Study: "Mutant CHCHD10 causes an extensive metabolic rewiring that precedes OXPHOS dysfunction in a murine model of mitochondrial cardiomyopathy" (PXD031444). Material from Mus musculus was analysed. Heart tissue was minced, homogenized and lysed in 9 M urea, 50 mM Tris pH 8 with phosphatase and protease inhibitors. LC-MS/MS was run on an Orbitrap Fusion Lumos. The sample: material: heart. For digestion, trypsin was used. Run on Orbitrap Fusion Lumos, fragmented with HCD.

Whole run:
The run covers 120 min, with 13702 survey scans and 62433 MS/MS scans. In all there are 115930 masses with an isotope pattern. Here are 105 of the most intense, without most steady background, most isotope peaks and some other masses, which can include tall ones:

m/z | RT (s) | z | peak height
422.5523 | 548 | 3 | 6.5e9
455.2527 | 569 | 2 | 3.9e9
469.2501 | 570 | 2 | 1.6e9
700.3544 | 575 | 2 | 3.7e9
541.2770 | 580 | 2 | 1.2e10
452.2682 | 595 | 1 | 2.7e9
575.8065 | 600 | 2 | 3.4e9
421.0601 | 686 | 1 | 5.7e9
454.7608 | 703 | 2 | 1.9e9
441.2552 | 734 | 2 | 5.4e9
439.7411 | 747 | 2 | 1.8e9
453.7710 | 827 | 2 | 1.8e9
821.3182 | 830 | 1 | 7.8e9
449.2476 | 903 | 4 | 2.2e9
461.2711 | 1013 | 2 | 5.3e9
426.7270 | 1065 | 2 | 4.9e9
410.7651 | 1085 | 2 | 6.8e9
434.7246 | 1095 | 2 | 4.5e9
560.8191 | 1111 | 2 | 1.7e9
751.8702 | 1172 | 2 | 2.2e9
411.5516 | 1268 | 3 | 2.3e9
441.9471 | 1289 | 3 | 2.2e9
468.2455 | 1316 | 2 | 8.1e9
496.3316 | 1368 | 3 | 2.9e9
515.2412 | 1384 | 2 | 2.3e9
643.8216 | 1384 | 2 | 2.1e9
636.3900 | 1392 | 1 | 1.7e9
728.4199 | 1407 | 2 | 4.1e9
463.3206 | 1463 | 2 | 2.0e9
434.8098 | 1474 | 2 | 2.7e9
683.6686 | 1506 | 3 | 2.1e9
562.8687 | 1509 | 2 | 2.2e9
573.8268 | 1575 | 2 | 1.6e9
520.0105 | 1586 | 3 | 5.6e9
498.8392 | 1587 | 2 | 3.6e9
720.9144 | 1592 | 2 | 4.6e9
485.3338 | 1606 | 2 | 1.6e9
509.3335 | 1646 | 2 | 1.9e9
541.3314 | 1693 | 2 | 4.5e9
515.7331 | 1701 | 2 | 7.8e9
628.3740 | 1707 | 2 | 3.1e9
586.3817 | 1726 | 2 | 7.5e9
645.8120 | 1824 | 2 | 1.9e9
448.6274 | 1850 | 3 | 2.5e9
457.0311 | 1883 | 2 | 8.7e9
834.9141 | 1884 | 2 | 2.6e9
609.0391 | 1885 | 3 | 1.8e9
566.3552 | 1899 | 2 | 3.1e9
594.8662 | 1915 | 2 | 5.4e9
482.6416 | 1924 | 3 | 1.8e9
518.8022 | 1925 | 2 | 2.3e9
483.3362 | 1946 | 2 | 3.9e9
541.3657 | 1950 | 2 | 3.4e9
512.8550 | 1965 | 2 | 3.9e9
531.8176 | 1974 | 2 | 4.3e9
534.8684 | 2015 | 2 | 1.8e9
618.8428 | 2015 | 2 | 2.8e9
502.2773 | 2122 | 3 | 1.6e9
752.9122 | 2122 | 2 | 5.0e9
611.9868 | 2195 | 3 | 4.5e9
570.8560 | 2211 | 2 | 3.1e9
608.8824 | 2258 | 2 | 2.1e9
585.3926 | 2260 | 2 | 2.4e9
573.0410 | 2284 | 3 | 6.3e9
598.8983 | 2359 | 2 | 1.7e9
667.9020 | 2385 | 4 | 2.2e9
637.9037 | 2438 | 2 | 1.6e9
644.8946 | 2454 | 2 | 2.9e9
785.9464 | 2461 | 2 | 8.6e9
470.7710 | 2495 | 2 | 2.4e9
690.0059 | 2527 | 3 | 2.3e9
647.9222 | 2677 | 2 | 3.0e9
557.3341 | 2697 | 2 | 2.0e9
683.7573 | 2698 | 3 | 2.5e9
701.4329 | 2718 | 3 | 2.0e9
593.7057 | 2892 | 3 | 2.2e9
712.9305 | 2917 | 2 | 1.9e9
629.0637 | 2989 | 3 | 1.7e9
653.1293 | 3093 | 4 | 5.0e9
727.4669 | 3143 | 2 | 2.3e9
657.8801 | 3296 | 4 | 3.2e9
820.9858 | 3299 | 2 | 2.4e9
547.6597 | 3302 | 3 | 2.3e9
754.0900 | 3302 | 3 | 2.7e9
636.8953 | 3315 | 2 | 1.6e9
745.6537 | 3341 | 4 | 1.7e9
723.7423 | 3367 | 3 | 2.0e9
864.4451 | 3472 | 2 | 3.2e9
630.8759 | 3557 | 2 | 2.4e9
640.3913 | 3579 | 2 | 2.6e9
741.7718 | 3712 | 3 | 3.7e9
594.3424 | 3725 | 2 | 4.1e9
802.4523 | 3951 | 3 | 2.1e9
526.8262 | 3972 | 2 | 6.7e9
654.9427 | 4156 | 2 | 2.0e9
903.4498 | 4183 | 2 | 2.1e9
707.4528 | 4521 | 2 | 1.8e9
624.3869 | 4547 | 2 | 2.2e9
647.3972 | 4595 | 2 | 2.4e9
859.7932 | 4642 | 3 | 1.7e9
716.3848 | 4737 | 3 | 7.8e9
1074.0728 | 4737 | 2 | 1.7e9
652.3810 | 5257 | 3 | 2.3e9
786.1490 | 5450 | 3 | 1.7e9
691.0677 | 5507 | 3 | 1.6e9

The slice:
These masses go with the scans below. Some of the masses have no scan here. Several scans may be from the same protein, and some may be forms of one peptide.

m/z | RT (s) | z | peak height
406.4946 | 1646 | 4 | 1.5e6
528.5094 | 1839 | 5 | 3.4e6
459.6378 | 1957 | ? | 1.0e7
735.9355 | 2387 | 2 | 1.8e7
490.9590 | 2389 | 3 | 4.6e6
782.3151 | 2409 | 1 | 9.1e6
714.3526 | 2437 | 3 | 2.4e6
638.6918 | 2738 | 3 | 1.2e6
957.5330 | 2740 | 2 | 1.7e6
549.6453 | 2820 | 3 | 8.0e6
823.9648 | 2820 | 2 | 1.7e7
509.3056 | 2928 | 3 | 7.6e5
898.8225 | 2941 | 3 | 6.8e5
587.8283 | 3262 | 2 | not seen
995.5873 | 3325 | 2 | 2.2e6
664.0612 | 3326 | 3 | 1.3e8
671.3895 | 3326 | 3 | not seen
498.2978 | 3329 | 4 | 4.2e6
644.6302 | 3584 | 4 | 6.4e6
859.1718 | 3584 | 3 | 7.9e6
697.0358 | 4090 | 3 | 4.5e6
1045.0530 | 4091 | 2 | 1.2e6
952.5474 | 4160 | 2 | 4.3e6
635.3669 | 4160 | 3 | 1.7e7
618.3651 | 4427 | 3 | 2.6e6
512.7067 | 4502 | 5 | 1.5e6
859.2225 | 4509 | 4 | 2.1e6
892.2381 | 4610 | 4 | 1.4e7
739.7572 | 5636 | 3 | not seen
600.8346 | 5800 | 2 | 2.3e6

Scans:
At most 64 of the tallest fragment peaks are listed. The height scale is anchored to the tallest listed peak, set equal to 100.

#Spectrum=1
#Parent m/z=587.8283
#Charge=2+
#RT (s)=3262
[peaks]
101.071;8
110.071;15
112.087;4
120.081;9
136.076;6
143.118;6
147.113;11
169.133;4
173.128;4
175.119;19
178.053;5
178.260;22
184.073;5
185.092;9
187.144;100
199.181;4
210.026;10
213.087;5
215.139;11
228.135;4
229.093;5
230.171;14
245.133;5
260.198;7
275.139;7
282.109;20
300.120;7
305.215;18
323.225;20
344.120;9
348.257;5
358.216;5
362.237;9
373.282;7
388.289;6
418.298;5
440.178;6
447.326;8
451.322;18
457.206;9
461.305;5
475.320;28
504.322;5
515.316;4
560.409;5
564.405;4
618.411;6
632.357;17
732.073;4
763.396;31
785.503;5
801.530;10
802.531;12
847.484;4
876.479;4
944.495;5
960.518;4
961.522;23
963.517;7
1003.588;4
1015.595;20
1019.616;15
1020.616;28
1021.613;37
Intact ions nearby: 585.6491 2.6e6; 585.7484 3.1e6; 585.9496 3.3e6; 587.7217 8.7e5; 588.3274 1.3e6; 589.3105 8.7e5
Best candidate: no peptide assigned

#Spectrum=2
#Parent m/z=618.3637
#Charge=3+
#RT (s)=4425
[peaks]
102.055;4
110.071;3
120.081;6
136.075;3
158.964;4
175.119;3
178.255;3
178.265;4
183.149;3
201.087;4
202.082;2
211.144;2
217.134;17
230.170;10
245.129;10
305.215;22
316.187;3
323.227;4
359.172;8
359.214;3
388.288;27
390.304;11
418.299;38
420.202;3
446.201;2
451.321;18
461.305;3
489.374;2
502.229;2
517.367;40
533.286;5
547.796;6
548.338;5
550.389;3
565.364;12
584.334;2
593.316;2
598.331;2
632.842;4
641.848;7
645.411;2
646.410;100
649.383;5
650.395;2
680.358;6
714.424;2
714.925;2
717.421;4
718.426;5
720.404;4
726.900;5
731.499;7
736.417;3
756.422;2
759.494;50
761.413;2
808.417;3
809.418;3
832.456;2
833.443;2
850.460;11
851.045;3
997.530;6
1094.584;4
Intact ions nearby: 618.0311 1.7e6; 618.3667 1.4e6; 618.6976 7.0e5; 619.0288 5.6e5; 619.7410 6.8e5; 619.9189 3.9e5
Best candidate: (+304.21)-IVEIPFNSTN(-17.03)K(+304.21)
Posterior probability: 30%
Next best: (+304.21)-IVEIPFN(-17.03)STNK(+304.21), probability 25%
Too few site-determining ions to place the modification firmly.
Peaks accounted for under the best match: imm E 102.055, imm F 120.081, internal IP-CO 183.149, internal NS 202.082, internal IP 211.144, internal PF-CO 217.134, internal PF 245.129, intact tag 305.215, y(3)-H2O++ 316.187, internal PFN 359.172, a(1) 390.304, b(1) 418.299, internal PFNS 446.201, y(1) 451.321, a(2) 489.374, b(2) 517.367, y(7)++ 547.796, y(2) 548.338, b(3) 646.410, y(3) 649.383, a(4) 731.499, y(4) 736.417, b(4) 759.494, y(5)-H2O 832.456, y(5) 850.460, y(6) 997.530, y(7) 1094.584

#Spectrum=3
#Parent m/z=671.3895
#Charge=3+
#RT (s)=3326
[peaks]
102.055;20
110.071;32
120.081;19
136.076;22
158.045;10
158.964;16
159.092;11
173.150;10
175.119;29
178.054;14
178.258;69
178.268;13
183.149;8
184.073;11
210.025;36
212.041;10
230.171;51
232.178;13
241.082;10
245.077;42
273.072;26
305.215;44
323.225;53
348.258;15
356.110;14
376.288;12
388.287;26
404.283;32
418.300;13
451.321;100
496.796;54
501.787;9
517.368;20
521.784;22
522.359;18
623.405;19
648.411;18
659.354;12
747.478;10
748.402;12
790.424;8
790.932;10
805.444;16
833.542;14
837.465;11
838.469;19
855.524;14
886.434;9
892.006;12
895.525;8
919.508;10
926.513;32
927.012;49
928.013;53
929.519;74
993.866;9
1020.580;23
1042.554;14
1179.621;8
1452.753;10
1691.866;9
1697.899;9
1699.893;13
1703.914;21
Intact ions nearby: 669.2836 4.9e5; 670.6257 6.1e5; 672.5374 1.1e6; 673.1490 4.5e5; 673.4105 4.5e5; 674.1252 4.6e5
Best candidate: (+304.21)-VIMVTGDHPITAK(+304.21) plus a sodium ion in place of a proton (+21.982 Da), site not determined
Posterior probability: 90%
Peaks accounted for: imm H 110.071, intact tag 305.215, a(1) 376.288, b(1) 404.283, y(1) 451.321, b(2) 517.368, y(2) 522.359, y(3) 623.405, b(3) 648.411, b(4) 747.478, y(11)++ 748.402, y(5) 833.542, b(7) 1042.554, b(8) 1179.621

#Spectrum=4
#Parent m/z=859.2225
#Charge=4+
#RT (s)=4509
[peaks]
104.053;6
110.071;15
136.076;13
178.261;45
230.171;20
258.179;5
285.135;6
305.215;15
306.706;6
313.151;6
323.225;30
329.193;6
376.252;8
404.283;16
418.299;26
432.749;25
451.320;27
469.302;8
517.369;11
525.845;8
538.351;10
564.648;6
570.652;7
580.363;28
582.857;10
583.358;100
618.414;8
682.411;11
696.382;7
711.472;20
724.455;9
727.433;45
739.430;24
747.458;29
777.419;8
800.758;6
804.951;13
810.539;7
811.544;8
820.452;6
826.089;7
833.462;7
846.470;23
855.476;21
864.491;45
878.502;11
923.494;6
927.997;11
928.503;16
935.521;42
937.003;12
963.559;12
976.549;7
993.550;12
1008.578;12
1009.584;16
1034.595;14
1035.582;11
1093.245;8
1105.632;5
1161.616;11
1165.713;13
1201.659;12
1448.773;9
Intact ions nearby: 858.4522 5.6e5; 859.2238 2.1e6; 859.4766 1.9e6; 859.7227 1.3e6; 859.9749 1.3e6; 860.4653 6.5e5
Best candidate: (+304.21)-AK(+304.21)ELDPTNMTYITNQAAVHFEK(+304.21)
Posterior probability: 99%
Peaks accounted for: imm M 104.053, imm H 110.071, imm Y 136.076, internal HF 285.135, intact tag 305.215, internal PTN 313.151, b(1) 376.252, y(4)++ 432.749, y(1) 451.320, b(3)++ 469.302, b(4)++ 525.845, y(2) 580.363, b(5)++ 583.358, b(7)++ 682.411, y(3) 727.433, b(8)++ 739.430, b(9)++ 804.951, b(10)++ 855.476, y(4) 864.491, b(11)-H2O++ 927.997, b(11)-H2O++ isotope 928.503, b(11)++ 937.003, y(5) 963.559, b(12)++ 993.550, y(6) 1034.595, y(7) 1105.632, b(5) 1165.713, y(10) 1448.773

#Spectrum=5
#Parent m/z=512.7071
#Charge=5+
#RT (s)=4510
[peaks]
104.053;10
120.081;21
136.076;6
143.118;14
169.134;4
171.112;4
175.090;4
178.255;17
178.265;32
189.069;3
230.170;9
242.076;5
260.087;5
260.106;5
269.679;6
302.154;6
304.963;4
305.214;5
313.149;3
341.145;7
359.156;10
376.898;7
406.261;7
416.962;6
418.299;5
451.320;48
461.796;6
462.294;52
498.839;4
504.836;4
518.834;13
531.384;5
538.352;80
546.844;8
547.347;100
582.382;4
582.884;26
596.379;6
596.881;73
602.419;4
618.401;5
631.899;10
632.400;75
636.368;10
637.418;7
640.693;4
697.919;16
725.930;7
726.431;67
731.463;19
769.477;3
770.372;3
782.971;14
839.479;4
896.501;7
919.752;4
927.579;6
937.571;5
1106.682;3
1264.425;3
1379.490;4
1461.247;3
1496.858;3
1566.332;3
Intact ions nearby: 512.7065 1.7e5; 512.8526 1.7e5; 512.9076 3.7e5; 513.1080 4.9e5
Best candidate: (+304.21)-K(+304.21)ADIGVAMGIVGSDVSK(+304.21)
Posterior probability: 99%
Peaks accounted for: imm M 104.053, internal IG-CO 143.118, internal IG 171.112, internal MG 189.069, internal GSD-H2O 242.076, internal GSD 260.087, internal AMG 260.106, y(2)++ 269.679, internal VAM 302.154, intact tag 305.214, internal VGSD 359.156, y(1) 451.320, b(3)++ 462.294, b(4)++ 518.834, y(2) 538.352, b(5)++ 547.347, b(6)++ 596.881, b(7)++ 632.400, y(3) 637.418, b(8)++ 697.919, b(9)++ 726.431, b(10)++ 782.971, y(5) 839.479, y(6) 896.501

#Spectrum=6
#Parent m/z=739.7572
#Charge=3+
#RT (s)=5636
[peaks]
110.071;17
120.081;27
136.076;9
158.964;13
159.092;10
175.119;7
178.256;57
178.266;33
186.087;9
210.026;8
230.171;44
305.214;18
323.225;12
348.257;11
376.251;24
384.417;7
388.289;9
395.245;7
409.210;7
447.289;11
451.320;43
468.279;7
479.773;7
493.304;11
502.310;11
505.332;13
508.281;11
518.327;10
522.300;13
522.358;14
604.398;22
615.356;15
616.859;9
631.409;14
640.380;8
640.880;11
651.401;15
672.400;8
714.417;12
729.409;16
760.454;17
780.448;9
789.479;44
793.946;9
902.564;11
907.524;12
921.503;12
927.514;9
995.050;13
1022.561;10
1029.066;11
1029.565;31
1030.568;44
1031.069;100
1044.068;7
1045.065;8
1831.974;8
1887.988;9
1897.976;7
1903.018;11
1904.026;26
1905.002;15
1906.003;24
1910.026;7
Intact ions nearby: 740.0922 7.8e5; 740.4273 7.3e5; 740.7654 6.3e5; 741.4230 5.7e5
Best candidate: (+304.21)-AAALEFLNRFEEAK(+304.21)
Posterior probability: 99%
Peaks accounted for: imm F 120.081, intact tag 305.214, a(1) 348.257, b(1) 376.251, b(2) 447.289, y(1) 451.320, y(2)-NH3 505.332, b(3) 518.327, y(2) 522.358, b(4) 631.409, y(3) 651.401, y(9)++ 729.409, b(5) 760.454, y(4) 780.448, b(6) 907.524, y(13)++ 921.503, y(5) 927.514

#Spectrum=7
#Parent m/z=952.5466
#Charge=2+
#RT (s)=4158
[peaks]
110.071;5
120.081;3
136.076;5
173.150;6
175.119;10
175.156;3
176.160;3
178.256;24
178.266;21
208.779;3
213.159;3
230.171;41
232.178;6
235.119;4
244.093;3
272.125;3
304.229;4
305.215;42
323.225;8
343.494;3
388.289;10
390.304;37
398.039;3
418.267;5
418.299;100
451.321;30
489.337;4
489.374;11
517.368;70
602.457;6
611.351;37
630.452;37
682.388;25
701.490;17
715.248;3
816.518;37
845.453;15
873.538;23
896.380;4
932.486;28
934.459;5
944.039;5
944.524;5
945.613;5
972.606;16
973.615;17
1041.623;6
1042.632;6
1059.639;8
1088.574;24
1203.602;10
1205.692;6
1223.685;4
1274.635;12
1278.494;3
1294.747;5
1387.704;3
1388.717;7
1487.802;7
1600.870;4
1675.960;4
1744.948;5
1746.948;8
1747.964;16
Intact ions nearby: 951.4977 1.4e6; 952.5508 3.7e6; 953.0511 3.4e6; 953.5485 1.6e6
Best candidate: (+304.21)-LVLADGVSYAC(+57.02)K(+304.21)
Posterior probability: 99%
Peaks accounted for: imm Y 136.076, internal VL 213.159, internal ADG 244.093, internal DGV 272.125, intact tag 305.215, a(1) 390.304, b(1) 418.299, y(1) 451.321, a(2) 489.374, b(2) 517.368, a(3) 602.457, y(2) 611.351, b(3) 630.452, y(3) 682.388, b(4) 701.490, b(5) 816.518, y(4) 845.453, b(6) 873.538, y(5) 932.486, prec-NH3++ 944.039, b(7) 972.606, b(7) isotope 973.615, b(8)-H2O 1041.623, b(8)-H2O isotope 1042.632, b(8) 1059.639, y(7) 1088.574, y(8) 1203.602, y(9) 1274.635

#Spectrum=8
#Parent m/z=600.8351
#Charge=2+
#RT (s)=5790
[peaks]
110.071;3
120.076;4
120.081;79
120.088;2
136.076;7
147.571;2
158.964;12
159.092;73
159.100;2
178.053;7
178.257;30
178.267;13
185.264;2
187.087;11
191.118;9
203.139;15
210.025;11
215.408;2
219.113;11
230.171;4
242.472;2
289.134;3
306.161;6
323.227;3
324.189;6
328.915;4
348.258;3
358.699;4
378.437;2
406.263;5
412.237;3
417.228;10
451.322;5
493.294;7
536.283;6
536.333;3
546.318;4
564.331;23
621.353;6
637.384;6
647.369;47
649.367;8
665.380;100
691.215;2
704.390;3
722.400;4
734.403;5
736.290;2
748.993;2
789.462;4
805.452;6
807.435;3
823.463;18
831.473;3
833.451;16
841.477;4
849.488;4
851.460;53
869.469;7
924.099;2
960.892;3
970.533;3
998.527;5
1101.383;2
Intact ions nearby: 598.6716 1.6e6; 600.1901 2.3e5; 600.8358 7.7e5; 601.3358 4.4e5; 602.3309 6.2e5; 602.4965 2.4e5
Best candidate: (+304.21)-TSATWFAL
Posterior probability: 98%
Peaks accounted for: imm F 120.081, imm W 159.092, internal FA-CO 191.118, y(2) 203.139, internal FA 219.113, b(1) 406.263, b(2) 493.294, y(4) 536.283, a(3) 536.333, b(3)-H2O 546.318, b(3) 564.331, a(4) 637.384, b(4)-H2O 647.369, b(4) 665.380, a(5) 823.463, b(5)-H2O 833.451, b(5) 851.460, a(6) 970.533, b(6) 998.527

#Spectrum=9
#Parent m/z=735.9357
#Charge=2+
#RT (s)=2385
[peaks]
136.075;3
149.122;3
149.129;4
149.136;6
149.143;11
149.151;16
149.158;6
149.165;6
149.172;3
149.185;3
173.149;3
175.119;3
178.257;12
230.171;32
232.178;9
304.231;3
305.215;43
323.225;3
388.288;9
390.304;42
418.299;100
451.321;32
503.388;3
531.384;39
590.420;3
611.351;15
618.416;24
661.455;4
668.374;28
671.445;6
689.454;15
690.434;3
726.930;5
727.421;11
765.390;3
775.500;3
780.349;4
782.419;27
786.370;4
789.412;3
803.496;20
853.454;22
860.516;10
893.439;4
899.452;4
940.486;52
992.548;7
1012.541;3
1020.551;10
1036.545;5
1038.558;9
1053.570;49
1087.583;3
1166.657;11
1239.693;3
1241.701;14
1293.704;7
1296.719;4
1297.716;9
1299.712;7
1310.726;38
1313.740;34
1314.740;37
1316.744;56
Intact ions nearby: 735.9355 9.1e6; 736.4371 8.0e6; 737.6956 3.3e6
Best candidate: (+304.21)-IISANGC(+57.02)K(+304.21)
Posterior probability: 99%
Peaks accounted for: intact tag 305.215, a(1) 390.304, b(1) 418.299, y(1) 451.321, a(2) 503.388, b(2) 531.384, a(3) 590.420, y(2) 611.351, b(3) 618.416, a(4) 661.455, y(3) 668.374, b(4)-H2O 671.445, b(4) 689.454, prec-H2O++ 726.930, prec-NH3++ 727.421, y(4)-NH3 765.390, a(5) 775.500, y(4) 782.419, b(5) 803.496, y(5) 853.454, b(6) 860.516, y(6) 940.486, a(7) 992.548, b(7) 1020.551, y(7)-NH3 1036.545, y(7) 1053.570

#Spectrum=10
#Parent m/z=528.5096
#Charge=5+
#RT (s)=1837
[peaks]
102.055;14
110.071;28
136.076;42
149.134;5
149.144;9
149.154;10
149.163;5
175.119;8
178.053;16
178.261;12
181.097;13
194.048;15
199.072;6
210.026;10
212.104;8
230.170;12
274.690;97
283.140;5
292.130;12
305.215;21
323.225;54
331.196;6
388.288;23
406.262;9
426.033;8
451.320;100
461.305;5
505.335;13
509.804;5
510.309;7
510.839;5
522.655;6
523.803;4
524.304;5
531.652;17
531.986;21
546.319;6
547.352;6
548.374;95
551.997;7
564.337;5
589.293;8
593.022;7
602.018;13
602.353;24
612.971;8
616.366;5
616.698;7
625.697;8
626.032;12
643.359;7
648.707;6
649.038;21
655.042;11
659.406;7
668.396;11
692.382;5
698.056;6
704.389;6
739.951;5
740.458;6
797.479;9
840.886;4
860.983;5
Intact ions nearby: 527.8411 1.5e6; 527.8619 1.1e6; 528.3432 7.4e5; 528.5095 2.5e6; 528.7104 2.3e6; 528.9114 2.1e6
Best candidate: (+304.21)-YQLSIHK(+304.21)NPNASEPK(+304.21)
Posterior probability: 99%
Peaks accounted for: imm E 102.055, imm H 110.071, imm Y 136.076, internal NP 212.104, y(2)++ 274.690, internal PNA 283.140, intact tag 305.215, y(1) 451.320, b(6)++ 523.803, b(6)++ isotope 524.304, b(8)+++ 531.652, b(8)+++ isotope 531.986, internal K(+304.21)N 547.352, y(2) 548.374, b(10)+++ 602.018, b(10)+++ isotope 602.353, b(11)+++ 625.697, b(11)+++ isotope 626.032, y(3)-H2O 659.406, b(7)++ 739.951, b(7)++ isotope 740.458

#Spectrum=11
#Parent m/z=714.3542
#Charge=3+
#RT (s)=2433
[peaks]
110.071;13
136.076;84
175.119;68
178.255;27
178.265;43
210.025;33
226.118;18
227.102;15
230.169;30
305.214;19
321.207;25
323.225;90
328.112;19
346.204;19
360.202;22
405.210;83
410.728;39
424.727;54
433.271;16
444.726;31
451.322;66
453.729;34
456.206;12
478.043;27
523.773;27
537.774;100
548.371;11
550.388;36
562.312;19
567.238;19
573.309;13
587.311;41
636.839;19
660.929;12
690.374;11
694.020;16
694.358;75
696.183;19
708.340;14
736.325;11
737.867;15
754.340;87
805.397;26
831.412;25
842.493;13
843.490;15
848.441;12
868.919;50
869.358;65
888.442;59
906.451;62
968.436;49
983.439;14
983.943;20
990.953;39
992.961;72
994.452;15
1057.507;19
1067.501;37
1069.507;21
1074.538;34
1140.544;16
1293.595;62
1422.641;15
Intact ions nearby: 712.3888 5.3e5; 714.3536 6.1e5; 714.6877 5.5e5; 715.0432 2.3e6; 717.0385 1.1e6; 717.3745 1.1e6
Best candidate: (+304.21)-REEEPEVVDSFDTER
Posterior probability: 90%
Peaks accounted for: y(1) 175.119, internal EP 227.102, intact tag 305.214, b(3)++ 360.202, y(3) 405.210, b(4)++ 424.727, b(6)++ 537.774, b(7)++ 587.311, b(8)++ 636.839, b(9)++ 694.358, prec-H2O+++ 708.340, y(6)-H2O 736.325, b(10)++ 737.867, y(6) 754.340, b(4)-NH3 831.412, b(4) 848.441, b(12)++ 868.919, y(7) 869.358, y(8) 968.436, b(6)-NH3 1057.507, y(9) 1067.501, b(6) 1074.538, y(11) 1293.595, y(12) 1422.641

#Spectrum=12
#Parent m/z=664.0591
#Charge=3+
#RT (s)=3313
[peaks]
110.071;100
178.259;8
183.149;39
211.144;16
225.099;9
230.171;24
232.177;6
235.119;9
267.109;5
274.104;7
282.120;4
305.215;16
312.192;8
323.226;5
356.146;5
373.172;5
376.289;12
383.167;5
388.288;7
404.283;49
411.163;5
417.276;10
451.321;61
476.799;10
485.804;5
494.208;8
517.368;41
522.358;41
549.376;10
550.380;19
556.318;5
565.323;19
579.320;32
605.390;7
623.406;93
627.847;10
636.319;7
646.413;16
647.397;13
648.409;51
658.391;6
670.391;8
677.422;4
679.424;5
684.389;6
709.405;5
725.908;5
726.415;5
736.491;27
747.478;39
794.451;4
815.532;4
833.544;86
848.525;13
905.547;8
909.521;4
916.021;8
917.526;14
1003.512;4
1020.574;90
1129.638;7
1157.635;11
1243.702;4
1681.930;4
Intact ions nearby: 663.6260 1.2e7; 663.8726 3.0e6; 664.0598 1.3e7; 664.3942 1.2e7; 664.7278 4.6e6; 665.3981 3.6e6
Relative to scan 3, the neutral mass is about 21.99 Da lighter. Shared peaks include scan 3's b(1), b(2), b(3), b(4), y(1), y(2), y(3) and y(5). Shifted by that mass: that scan's b(7) to 1020.574, b(8) to 1157.635.
Best candidate: (+304.21)-VIMVTGDHPITAK(+304.21)
Posterior probability: 99%
Peaks accounted for: imm H 110.071, internal PI-CO 183.149, internal PI 211.144, internal HP 235.119, internal TGD 274.104, intact tag 305.215, internal PIT 312.192, internal VTGD 373.172, a(1) 376.289, b(1) 404.283, internal TGDH 411.163, y(5)++ 417.276, y(1) 451.321, y(6)-H2O++ 476.799, y(6)++ 485.804, b(2) 517.368, y(2) 522.358, b(8)++ 579.320, y(3)-H2O 605.390, y(3) 623.406, b(9)++ 627.847, b(3) 648.409, prec-NH3+++ 658.391, b(10)++ 684.389, b(11)-H2O++ 725.908, b(11)-H2O++ isotope 726.415, y(4) 736.491, b(4) 747.478, y(5)-H2O 815.532, y(5) 833.544, b(5) 848.525, b(6) 905.547, b(7) 1020.574, a(8) 1129.638, b(8) 1157.635, y(9) 1243.702

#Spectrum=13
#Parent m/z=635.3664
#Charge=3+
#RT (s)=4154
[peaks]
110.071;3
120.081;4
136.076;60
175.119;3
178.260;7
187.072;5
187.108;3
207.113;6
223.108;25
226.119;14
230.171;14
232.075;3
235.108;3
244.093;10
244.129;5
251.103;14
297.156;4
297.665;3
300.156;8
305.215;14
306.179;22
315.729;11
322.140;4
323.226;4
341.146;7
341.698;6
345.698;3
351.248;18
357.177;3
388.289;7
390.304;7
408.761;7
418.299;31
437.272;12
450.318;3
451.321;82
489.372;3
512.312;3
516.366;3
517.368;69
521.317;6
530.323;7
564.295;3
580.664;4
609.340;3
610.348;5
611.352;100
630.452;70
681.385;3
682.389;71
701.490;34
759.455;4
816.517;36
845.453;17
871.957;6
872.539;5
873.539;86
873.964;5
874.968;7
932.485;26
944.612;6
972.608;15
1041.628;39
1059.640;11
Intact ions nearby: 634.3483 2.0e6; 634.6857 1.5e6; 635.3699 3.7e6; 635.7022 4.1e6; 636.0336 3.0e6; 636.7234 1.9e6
The same neutral mass as scan 7, at another charge and at about the same time. Recurring here: scan 7's b(6), b(7), b(8), y(1), y(2), y(3), y(4) and y(5).
Best candidate: (+304.21)-LVLADGVSYAC(+57.02)K(+304.21)
Posterior probability: 99%
Peaks accounted for: imm Y 136.076, internal AD 187.072, internal VS 187.108, internal YA-CO 207.113, internal SY-CO 223.108, internal GVS-H2O 226.119, internal AC(+57.02) 232.075, internal YA 235.108, internal ADG 244.093, internal GVS 244.129, internal SY 251.103, y(2)-NH3++ 297.665, internal LAD 300.156, intact tag 305.215, y(2)++ 306.179, internal SYA 322.140, y(3)++ 341.698, internal LADG 357.177, a(1) 390.304, b(1) 418.299, y(1) 451.321, a(2) 489.372, b(2) 517.368, y(2) 611.352, b(3) 630.452, y(3) 682.389, b(4) 701.490, b(5) 816.517, y(4) 845.453, b(6) 873.539, y(5) 932.485, a(7) 944.612, b(7) 972.608, b(8)-H2O 1041.628, b(8) 1059.640

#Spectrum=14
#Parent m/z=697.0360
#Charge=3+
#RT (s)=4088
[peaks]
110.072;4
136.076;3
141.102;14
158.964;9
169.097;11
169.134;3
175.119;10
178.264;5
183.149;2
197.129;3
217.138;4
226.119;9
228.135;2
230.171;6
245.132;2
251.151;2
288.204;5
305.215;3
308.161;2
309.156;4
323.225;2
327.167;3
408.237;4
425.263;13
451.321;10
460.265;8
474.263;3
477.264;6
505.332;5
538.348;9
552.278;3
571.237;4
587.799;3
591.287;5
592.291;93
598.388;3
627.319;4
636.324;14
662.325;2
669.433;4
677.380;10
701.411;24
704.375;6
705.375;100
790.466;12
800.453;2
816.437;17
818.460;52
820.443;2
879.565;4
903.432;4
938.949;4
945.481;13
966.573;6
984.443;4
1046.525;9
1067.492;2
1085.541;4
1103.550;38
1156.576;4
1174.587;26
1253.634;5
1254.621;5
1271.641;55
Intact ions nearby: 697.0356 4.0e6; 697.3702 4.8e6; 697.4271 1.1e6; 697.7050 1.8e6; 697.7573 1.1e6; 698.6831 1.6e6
Best candidate: (+304.21)-GDDLLPAGTEDYIHIR
Posterior probability: 99%
Peaks accounted for: imm H 110.072, imm Y 136.076, internal PA-CO 141.102, internal PA 169.097, y(1) 175.119, internal PAG 226.119, internal IH 251.151, y(2) 288.204, intact tag 305.215, internal PAGT 327.167, y(3)-NH3 408.237, y(3) 425.263, b(2) 477.264, y(4) 538.348, y(9)++ 552.278, internal PAGTED 571.237, y(10)++ 587.799, b(3) 592.291, y(11)-H2O++ 627.319, y(11)++ 636.324, a(4) 677.380, y(5) 701.411, b(4) 705.375, a(5) 790.466, b(5)-H2O 800.453, y(6) 816.437, b(5) 818.460, y(7) 945.481, y(8) 1046.525, y(9)-H2O 1085.541, y(9) 1103.550, y(10)-H2O 1156.576, y(10) 1174.587, y(11)-H2O 1253.634, y(11)-NH3 1254.621, y(11) 1271.641

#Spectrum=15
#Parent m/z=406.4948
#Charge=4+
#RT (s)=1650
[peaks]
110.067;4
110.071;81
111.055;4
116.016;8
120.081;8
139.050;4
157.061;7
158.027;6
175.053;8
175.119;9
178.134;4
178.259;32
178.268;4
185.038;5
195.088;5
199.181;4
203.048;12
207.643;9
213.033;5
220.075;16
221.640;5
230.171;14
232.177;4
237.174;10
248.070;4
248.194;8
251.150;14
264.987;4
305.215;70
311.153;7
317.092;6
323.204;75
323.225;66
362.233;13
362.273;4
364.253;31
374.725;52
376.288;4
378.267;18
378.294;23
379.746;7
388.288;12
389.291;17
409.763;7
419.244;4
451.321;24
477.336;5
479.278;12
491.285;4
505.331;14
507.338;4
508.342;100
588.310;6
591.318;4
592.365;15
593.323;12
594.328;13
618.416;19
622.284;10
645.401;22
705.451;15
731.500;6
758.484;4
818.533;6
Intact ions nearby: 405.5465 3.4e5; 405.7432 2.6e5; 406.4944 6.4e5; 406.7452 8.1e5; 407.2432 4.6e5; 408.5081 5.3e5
Best candidate: (+304.21)-C(+57.02)SSILLHGK(+304.21)
Posterior probability: 50%
Peaks accounted for: imm H 110.071, intact tag 305.215, y(3)++ 323.204, y(4)++ 379.746, y(1) 451.321, y(2) 508.342, y(3) 645.401, y(4) 758.484

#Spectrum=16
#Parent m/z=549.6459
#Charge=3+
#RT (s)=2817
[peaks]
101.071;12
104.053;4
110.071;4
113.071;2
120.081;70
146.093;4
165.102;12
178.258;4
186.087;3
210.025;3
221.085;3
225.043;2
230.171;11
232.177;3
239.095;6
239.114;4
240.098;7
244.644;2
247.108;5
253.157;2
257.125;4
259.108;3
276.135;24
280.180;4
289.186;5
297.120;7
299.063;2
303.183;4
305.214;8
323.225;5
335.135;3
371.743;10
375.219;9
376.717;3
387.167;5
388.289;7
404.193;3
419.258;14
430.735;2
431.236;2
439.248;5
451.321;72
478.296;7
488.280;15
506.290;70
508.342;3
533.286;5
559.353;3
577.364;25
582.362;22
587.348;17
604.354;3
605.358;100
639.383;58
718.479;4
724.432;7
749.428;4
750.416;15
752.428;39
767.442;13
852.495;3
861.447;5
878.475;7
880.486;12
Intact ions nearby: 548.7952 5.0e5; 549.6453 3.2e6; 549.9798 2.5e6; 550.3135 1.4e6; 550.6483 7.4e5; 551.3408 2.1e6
Best candidate: (+304.21)-NSVFQQGMK(+304.21)
Posterior probability: 99%
Peaks accounted for: imm Q 101.071, imm M 104.053, imm F 120.081, internal QG 186.087, internal QQ 257.125, internal FQ 276.135, intact tag 305.214, internal FQQ 404.193, b(1) 419.258, y(1) 451.321, a(2) 478.296, b(2)-H2O 488.280, b(2) 506.290, a(3) 577.364, y(2) 582.362, b(3)-H2O 587.348, b(3) 605.358, y(3) 639.383, a(4) 724.432, y(4)-H2O 749.428, y(4)-NH3 750.416, b(4) 752.428, y(4) 767.442, a(5) 852.495, y(5)-NH3 878.475, b(5) 880.486

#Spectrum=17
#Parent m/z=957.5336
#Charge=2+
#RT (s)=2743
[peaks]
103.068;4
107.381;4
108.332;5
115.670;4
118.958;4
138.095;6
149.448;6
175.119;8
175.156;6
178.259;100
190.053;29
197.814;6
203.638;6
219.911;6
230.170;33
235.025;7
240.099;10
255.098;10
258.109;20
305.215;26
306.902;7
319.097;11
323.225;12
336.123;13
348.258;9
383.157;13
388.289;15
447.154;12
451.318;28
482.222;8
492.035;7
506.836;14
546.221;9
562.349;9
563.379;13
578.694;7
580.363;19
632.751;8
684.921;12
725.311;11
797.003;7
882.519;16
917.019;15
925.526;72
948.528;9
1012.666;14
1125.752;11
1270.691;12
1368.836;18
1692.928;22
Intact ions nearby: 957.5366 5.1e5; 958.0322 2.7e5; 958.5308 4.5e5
Best candidate: (+42.01)-M(+15.99)EQVNELK(+304.21)EK(+304.21)
Posterior probability: 99%
Peaks accounted for: b(1) 190.053, b(2)-CH4SO 255.098, intact tag 305.215, b(2) 319.097, b(3)-CH4SO 383.157, b(3) 447.154, y(1) 451.318, b(4)-CH4SO 482.222, b(4) 546.221, y(2)-H2O 562.349, y(2) 580.363, y(6)++ 684.921, b(6)-CH4SO 725.311, prec-CH4SO++ 925.526, prec-H2O++ 948.528, y(3) 1012.666, y(4) 1125.752, b(8)-CH4SO 1270.691, y(6) 1368.836

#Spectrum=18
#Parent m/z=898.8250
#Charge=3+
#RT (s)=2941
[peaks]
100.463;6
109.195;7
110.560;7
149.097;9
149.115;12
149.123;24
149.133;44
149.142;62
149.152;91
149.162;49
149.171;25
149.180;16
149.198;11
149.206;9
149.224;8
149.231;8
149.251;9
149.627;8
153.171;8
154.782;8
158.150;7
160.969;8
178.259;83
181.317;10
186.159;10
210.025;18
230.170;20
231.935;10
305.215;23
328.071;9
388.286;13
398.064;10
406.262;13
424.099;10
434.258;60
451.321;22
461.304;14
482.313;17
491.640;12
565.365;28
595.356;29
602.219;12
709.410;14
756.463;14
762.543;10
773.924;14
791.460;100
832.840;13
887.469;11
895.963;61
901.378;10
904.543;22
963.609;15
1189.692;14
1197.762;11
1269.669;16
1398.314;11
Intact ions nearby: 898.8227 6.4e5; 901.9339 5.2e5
Best candidate: (+304.21)-EPK(+304.21)PEPMEEDLPENK(+304.21)
Posterior probability: 99%
Peaks accounted for: intact tag 305.215, a(1) 406.262, b(1) 434.258, y(1) 451.321, b(3)++ 482.313, y(2) 565.365, b(5)++ 595.356, b(7)++ 709.410, internal PK(+304.21)PE 756.463, b(8)++ 773.924, y(4) 791.460, b(10)++ 895.963, y(5) 904.543, b(3) 963.609, b(5) 1189.692

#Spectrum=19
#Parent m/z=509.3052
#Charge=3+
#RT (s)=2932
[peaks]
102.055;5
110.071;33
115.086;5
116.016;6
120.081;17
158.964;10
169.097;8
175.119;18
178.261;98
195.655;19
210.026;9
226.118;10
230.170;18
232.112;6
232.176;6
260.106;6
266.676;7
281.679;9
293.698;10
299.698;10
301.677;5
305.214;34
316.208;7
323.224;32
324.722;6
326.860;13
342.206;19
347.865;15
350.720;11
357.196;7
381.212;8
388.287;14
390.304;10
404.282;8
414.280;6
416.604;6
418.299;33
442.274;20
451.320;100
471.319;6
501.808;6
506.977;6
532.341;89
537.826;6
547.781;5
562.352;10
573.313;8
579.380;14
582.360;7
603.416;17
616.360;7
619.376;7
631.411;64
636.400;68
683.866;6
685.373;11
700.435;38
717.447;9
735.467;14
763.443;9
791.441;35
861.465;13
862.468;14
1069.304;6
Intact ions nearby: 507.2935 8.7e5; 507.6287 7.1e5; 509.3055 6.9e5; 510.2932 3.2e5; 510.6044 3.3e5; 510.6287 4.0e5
Best candidate: (+304.21)-INVC(+57.02)VGQK(+304.21)
Posterior probability: 99%
Peaks accounted for: internal VC(+57.02)-CO 232.112, internal VC(+57.02) 260.106, y(2)-NH3++ 281.679, intact tag 305.214, a(1) 390.304, b(1) 418.299, y(1) 451.320, b(2) 532.341, y(2)-NH3 562.352, y(2) 579.380, a(3) 603.416, y(3)-NH3 619.376, b(3) 631.411, y(3) 636.400, y(4) 735.467, a(4) 763.443, b(4) 791.441

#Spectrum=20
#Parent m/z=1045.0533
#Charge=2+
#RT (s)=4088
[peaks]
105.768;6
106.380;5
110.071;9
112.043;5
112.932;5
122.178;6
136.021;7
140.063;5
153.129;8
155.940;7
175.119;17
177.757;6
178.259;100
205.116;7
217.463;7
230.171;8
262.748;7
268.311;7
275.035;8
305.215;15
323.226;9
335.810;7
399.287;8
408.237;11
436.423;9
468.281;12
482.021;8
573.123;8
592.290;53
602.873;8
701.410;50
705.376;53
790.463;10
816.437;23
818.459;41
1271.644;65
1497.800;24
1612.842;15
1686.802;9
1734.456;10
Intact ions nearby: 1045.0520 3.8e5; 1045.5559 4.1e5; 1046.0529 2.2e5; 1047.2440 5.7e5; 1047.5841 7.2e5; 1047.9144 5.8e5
Same neutral mass as scan 14, in a different charge state and at about the same time. The peaks in common include that scan's b(3), b(4), b(5), y(1), y(5), y(6) and y(11).
Best candidate: (+304.21)-GDDLLPAGTEDYIHIR
Posterior probability: 90%
Peaks accounted for: imm H 110.071, y(1) 175.119, intact tag 305.215, y(3)-NH3 408.237, b(3) 592.290, y(5) 701.410, b(4) 705.376, a(5) 790.463, y(6) 816.437, b(5) 818.459, y(11) 1271.644, y(13) 1497.800, y(14) 1612.842

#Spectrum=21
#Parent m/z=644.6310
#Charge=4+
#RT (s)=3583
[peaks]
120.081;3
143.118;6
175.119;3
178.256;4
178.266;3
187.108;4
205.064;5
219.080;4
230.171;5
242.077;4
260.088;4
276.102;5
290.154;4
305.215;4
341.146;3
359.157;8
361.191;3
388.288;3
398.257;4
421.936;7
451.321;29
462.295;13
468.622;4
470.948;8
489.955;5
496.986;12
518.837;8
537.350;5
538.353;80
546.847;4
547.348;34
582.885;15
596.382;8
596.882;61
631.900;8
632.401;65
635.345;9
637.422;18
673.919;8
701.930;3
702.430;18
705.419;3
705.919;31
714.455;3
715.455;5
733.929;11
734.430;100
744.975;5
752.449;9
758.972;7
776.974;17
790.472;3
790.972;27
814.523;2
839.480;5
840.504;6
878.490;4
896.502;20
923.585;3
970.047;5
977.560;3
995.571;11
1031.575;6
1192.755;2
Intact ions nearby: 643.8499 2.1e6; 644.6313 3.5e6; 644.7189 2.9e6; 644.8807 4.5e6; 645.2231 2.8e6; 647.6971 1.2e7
Compared with scan 5, the neutral mass is about 16.00 Da heavier. Shared peaks include that scan's b(5)++, b(6)++, b(7)++, y(1), y(2), y(3), y(5) and y(6). Moved by the same mass, divided by the ion's charge: that scan's b(8)++ to 705.919, b(9)++ to 734.430, b(10)++ to 790.972.
Best candidate: (+304.21)-K(+304.21)ADIGVAM(+15.99)GIVGSDVSK(+304.21)
Posterior probability: 99%
Peaks accounted for: internal VS 187.108, internal M(+15.99)G 205.064, internal AM(+15.99) 219.080, internal GSD-H2O 242.077, internal GSD 260.088, internal AM(+15.99)G 276.102, intact tag 305.215, internal VGSD 359.157, y(1) 451.321, b(3)++ 462.295, b(4)++ 518.837, y(2) 538.353, b(5)++ 547.348, b(6)++ 596.882, b(7)++ 632.401, y(3) 637.422, b(8)++ 705.919, b(9)++ 734.430, y(4) 752.449, b(10)++ 790.972, y(5) 839.480, b(11)++ 840.504, y(6)-H2O 878.490, y(6) 896.502, b(3) 923.585, b(14)++ 970.047, y(7)-H2O 977.560, y(7) 995.571, b(6) 1192.755

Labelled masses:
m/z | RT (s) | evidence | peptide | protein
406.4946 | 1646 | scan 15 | (+304.21)-C(+57.02)SSILLHGK(+304.21) (uncertain) | Atp1a1, if the peptide is right
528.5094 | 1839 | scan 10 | (+304.21)-YQLSIHK(+304.21)NPNASEPK(+304.21) | Atp1a1
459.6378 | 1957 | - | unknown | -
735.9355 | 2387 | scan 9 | (+304.21)-IISANGC(+57.02)K(+304.21) | Atp1a1
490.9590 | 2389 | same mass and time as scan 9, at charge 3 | (+304.21)-IISANGC(+57.02)K(+304.21) | Atp1a1
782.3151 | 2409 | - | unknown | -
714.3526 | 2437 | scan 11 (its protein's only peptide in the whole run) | (+304.21)-REEEPEVVDSFDTER | Mrpl55 (rests on one peptide)
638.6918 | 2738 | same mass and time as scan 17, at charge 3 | (+42.01)-M(+15.99)EQVNELK(+304.21)EK(+304.21) | Stip1
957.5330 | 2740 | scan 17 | (+42.01)-M(+15.99)EQVNELK(+304.21)EK(+304.21) | Stip1
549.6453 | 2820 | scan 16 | (+304.21)-NSVFQQGMK(+304.21) | Atp1a1 (or a close relative)
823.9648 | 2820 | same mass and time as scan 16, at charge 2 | (+304.21)-NSVFQQGMK(+304.21) | Atp1a1 (or a close relative)
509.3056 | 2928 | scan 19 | (+304.21)-INVC(+57.02)VGQK(+304.21) | Wdr37
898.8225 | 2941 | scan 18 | (+304.21)-EPK(+304.21)PEPMEEDLPENK(+304.21) | Stip1
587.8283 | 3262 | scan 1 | unknown | -
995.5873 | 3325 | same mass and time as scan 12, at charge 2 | (+304.21)-VIMVTGDHPITAK(+304.21) | Atp1a1 (or a close relative)
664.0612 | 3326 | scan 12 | (+304.21)-VIMVTGDHPITAK(+304.21) | Atp1a1 (or a close relative)
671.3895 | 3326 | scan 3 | (+304.21)-VIMVTGDHPITAK(+304.21) with a sodium ion in place of a proton (+21.982 Da); the site is not settled | Atp1a1 (or a close relative)
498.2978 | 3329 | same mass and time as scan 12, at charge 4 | (+304.21)-VIMVTGDHPITAK(+304.21) | Atp1a1 (or a close relative)
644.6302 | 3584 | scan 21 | (+304.21)-K(+304.21)ADIGVAM(+15.99)GIVGSDVSK(+304.21) | Atp1a1
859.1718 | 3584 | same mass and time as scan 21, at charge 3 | (+304.21)-K(+304.21)ADIGVAM(+15.99)GIVGSDVSK(+304.21) | Atp1a1
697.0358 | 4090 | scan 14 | (+304.21)-GDDLLPAGTEDYIHIR | Eif1b (or a close relative)
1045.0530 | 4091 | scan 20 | (+304.21)-GDDLLPAGTEDYIHIR | Eif1b (or a close relative)
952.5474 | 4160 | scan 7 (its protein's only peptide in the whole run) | (+304.21)-LVLADGVSYAC(+57.02)K(+304.21) | Npepl1 (rests on one peptide)
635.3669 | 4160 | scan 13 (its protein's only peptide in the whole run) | (+304.21)-LVLADGVSYAC(+57.02)K(+304.21) | Npepl1 (rests on one peptide)
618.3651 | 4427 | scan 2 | (+304.21)-IVEIPFNSTN(-17.03)K(+304.21) (only a guess) | Atp1a1, if the peptide is right
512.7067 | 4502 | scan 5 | (+304.21)-K(+304.21)ADIGVAMGIVGSDVSK(+304.21) | Atp1a1
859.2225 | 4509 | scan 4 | (+304.21)-AK(+304.21)ELDPTNMTYITNQAAVHFEK(+304.21) | Stip1
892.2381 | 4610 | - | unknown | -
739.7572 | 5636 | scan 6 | (+304.21)-AAALEFLNRFEEAK(+304.21) | Stip1
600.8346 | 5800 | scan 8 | (+304.21)-TSATWFAL | Atp1a1

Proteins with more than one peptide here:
- Scans 3, 5, 8, 9, 10, 12, 16 and 21: 6 peptides of Sodium/potassium-transporting ATPase subunit alpha-1 (Atp1a1, Q8VDN2). These scans cover residues 205-212, 414-421, 488-502, 613-625, 727-743 and 942-950 of its 1023 residues. 2 of the peptides could also come from a close relative. Scans 2 and 15 may belong here too.
- Scans 4, 6, 17 and 18: 4 peptides of Stress-induced-phosphoprotein 1 (Stip1, Q60864). These scans cover residues 1-10, 79-92, 208-222 and 251-272 of its 543 residues.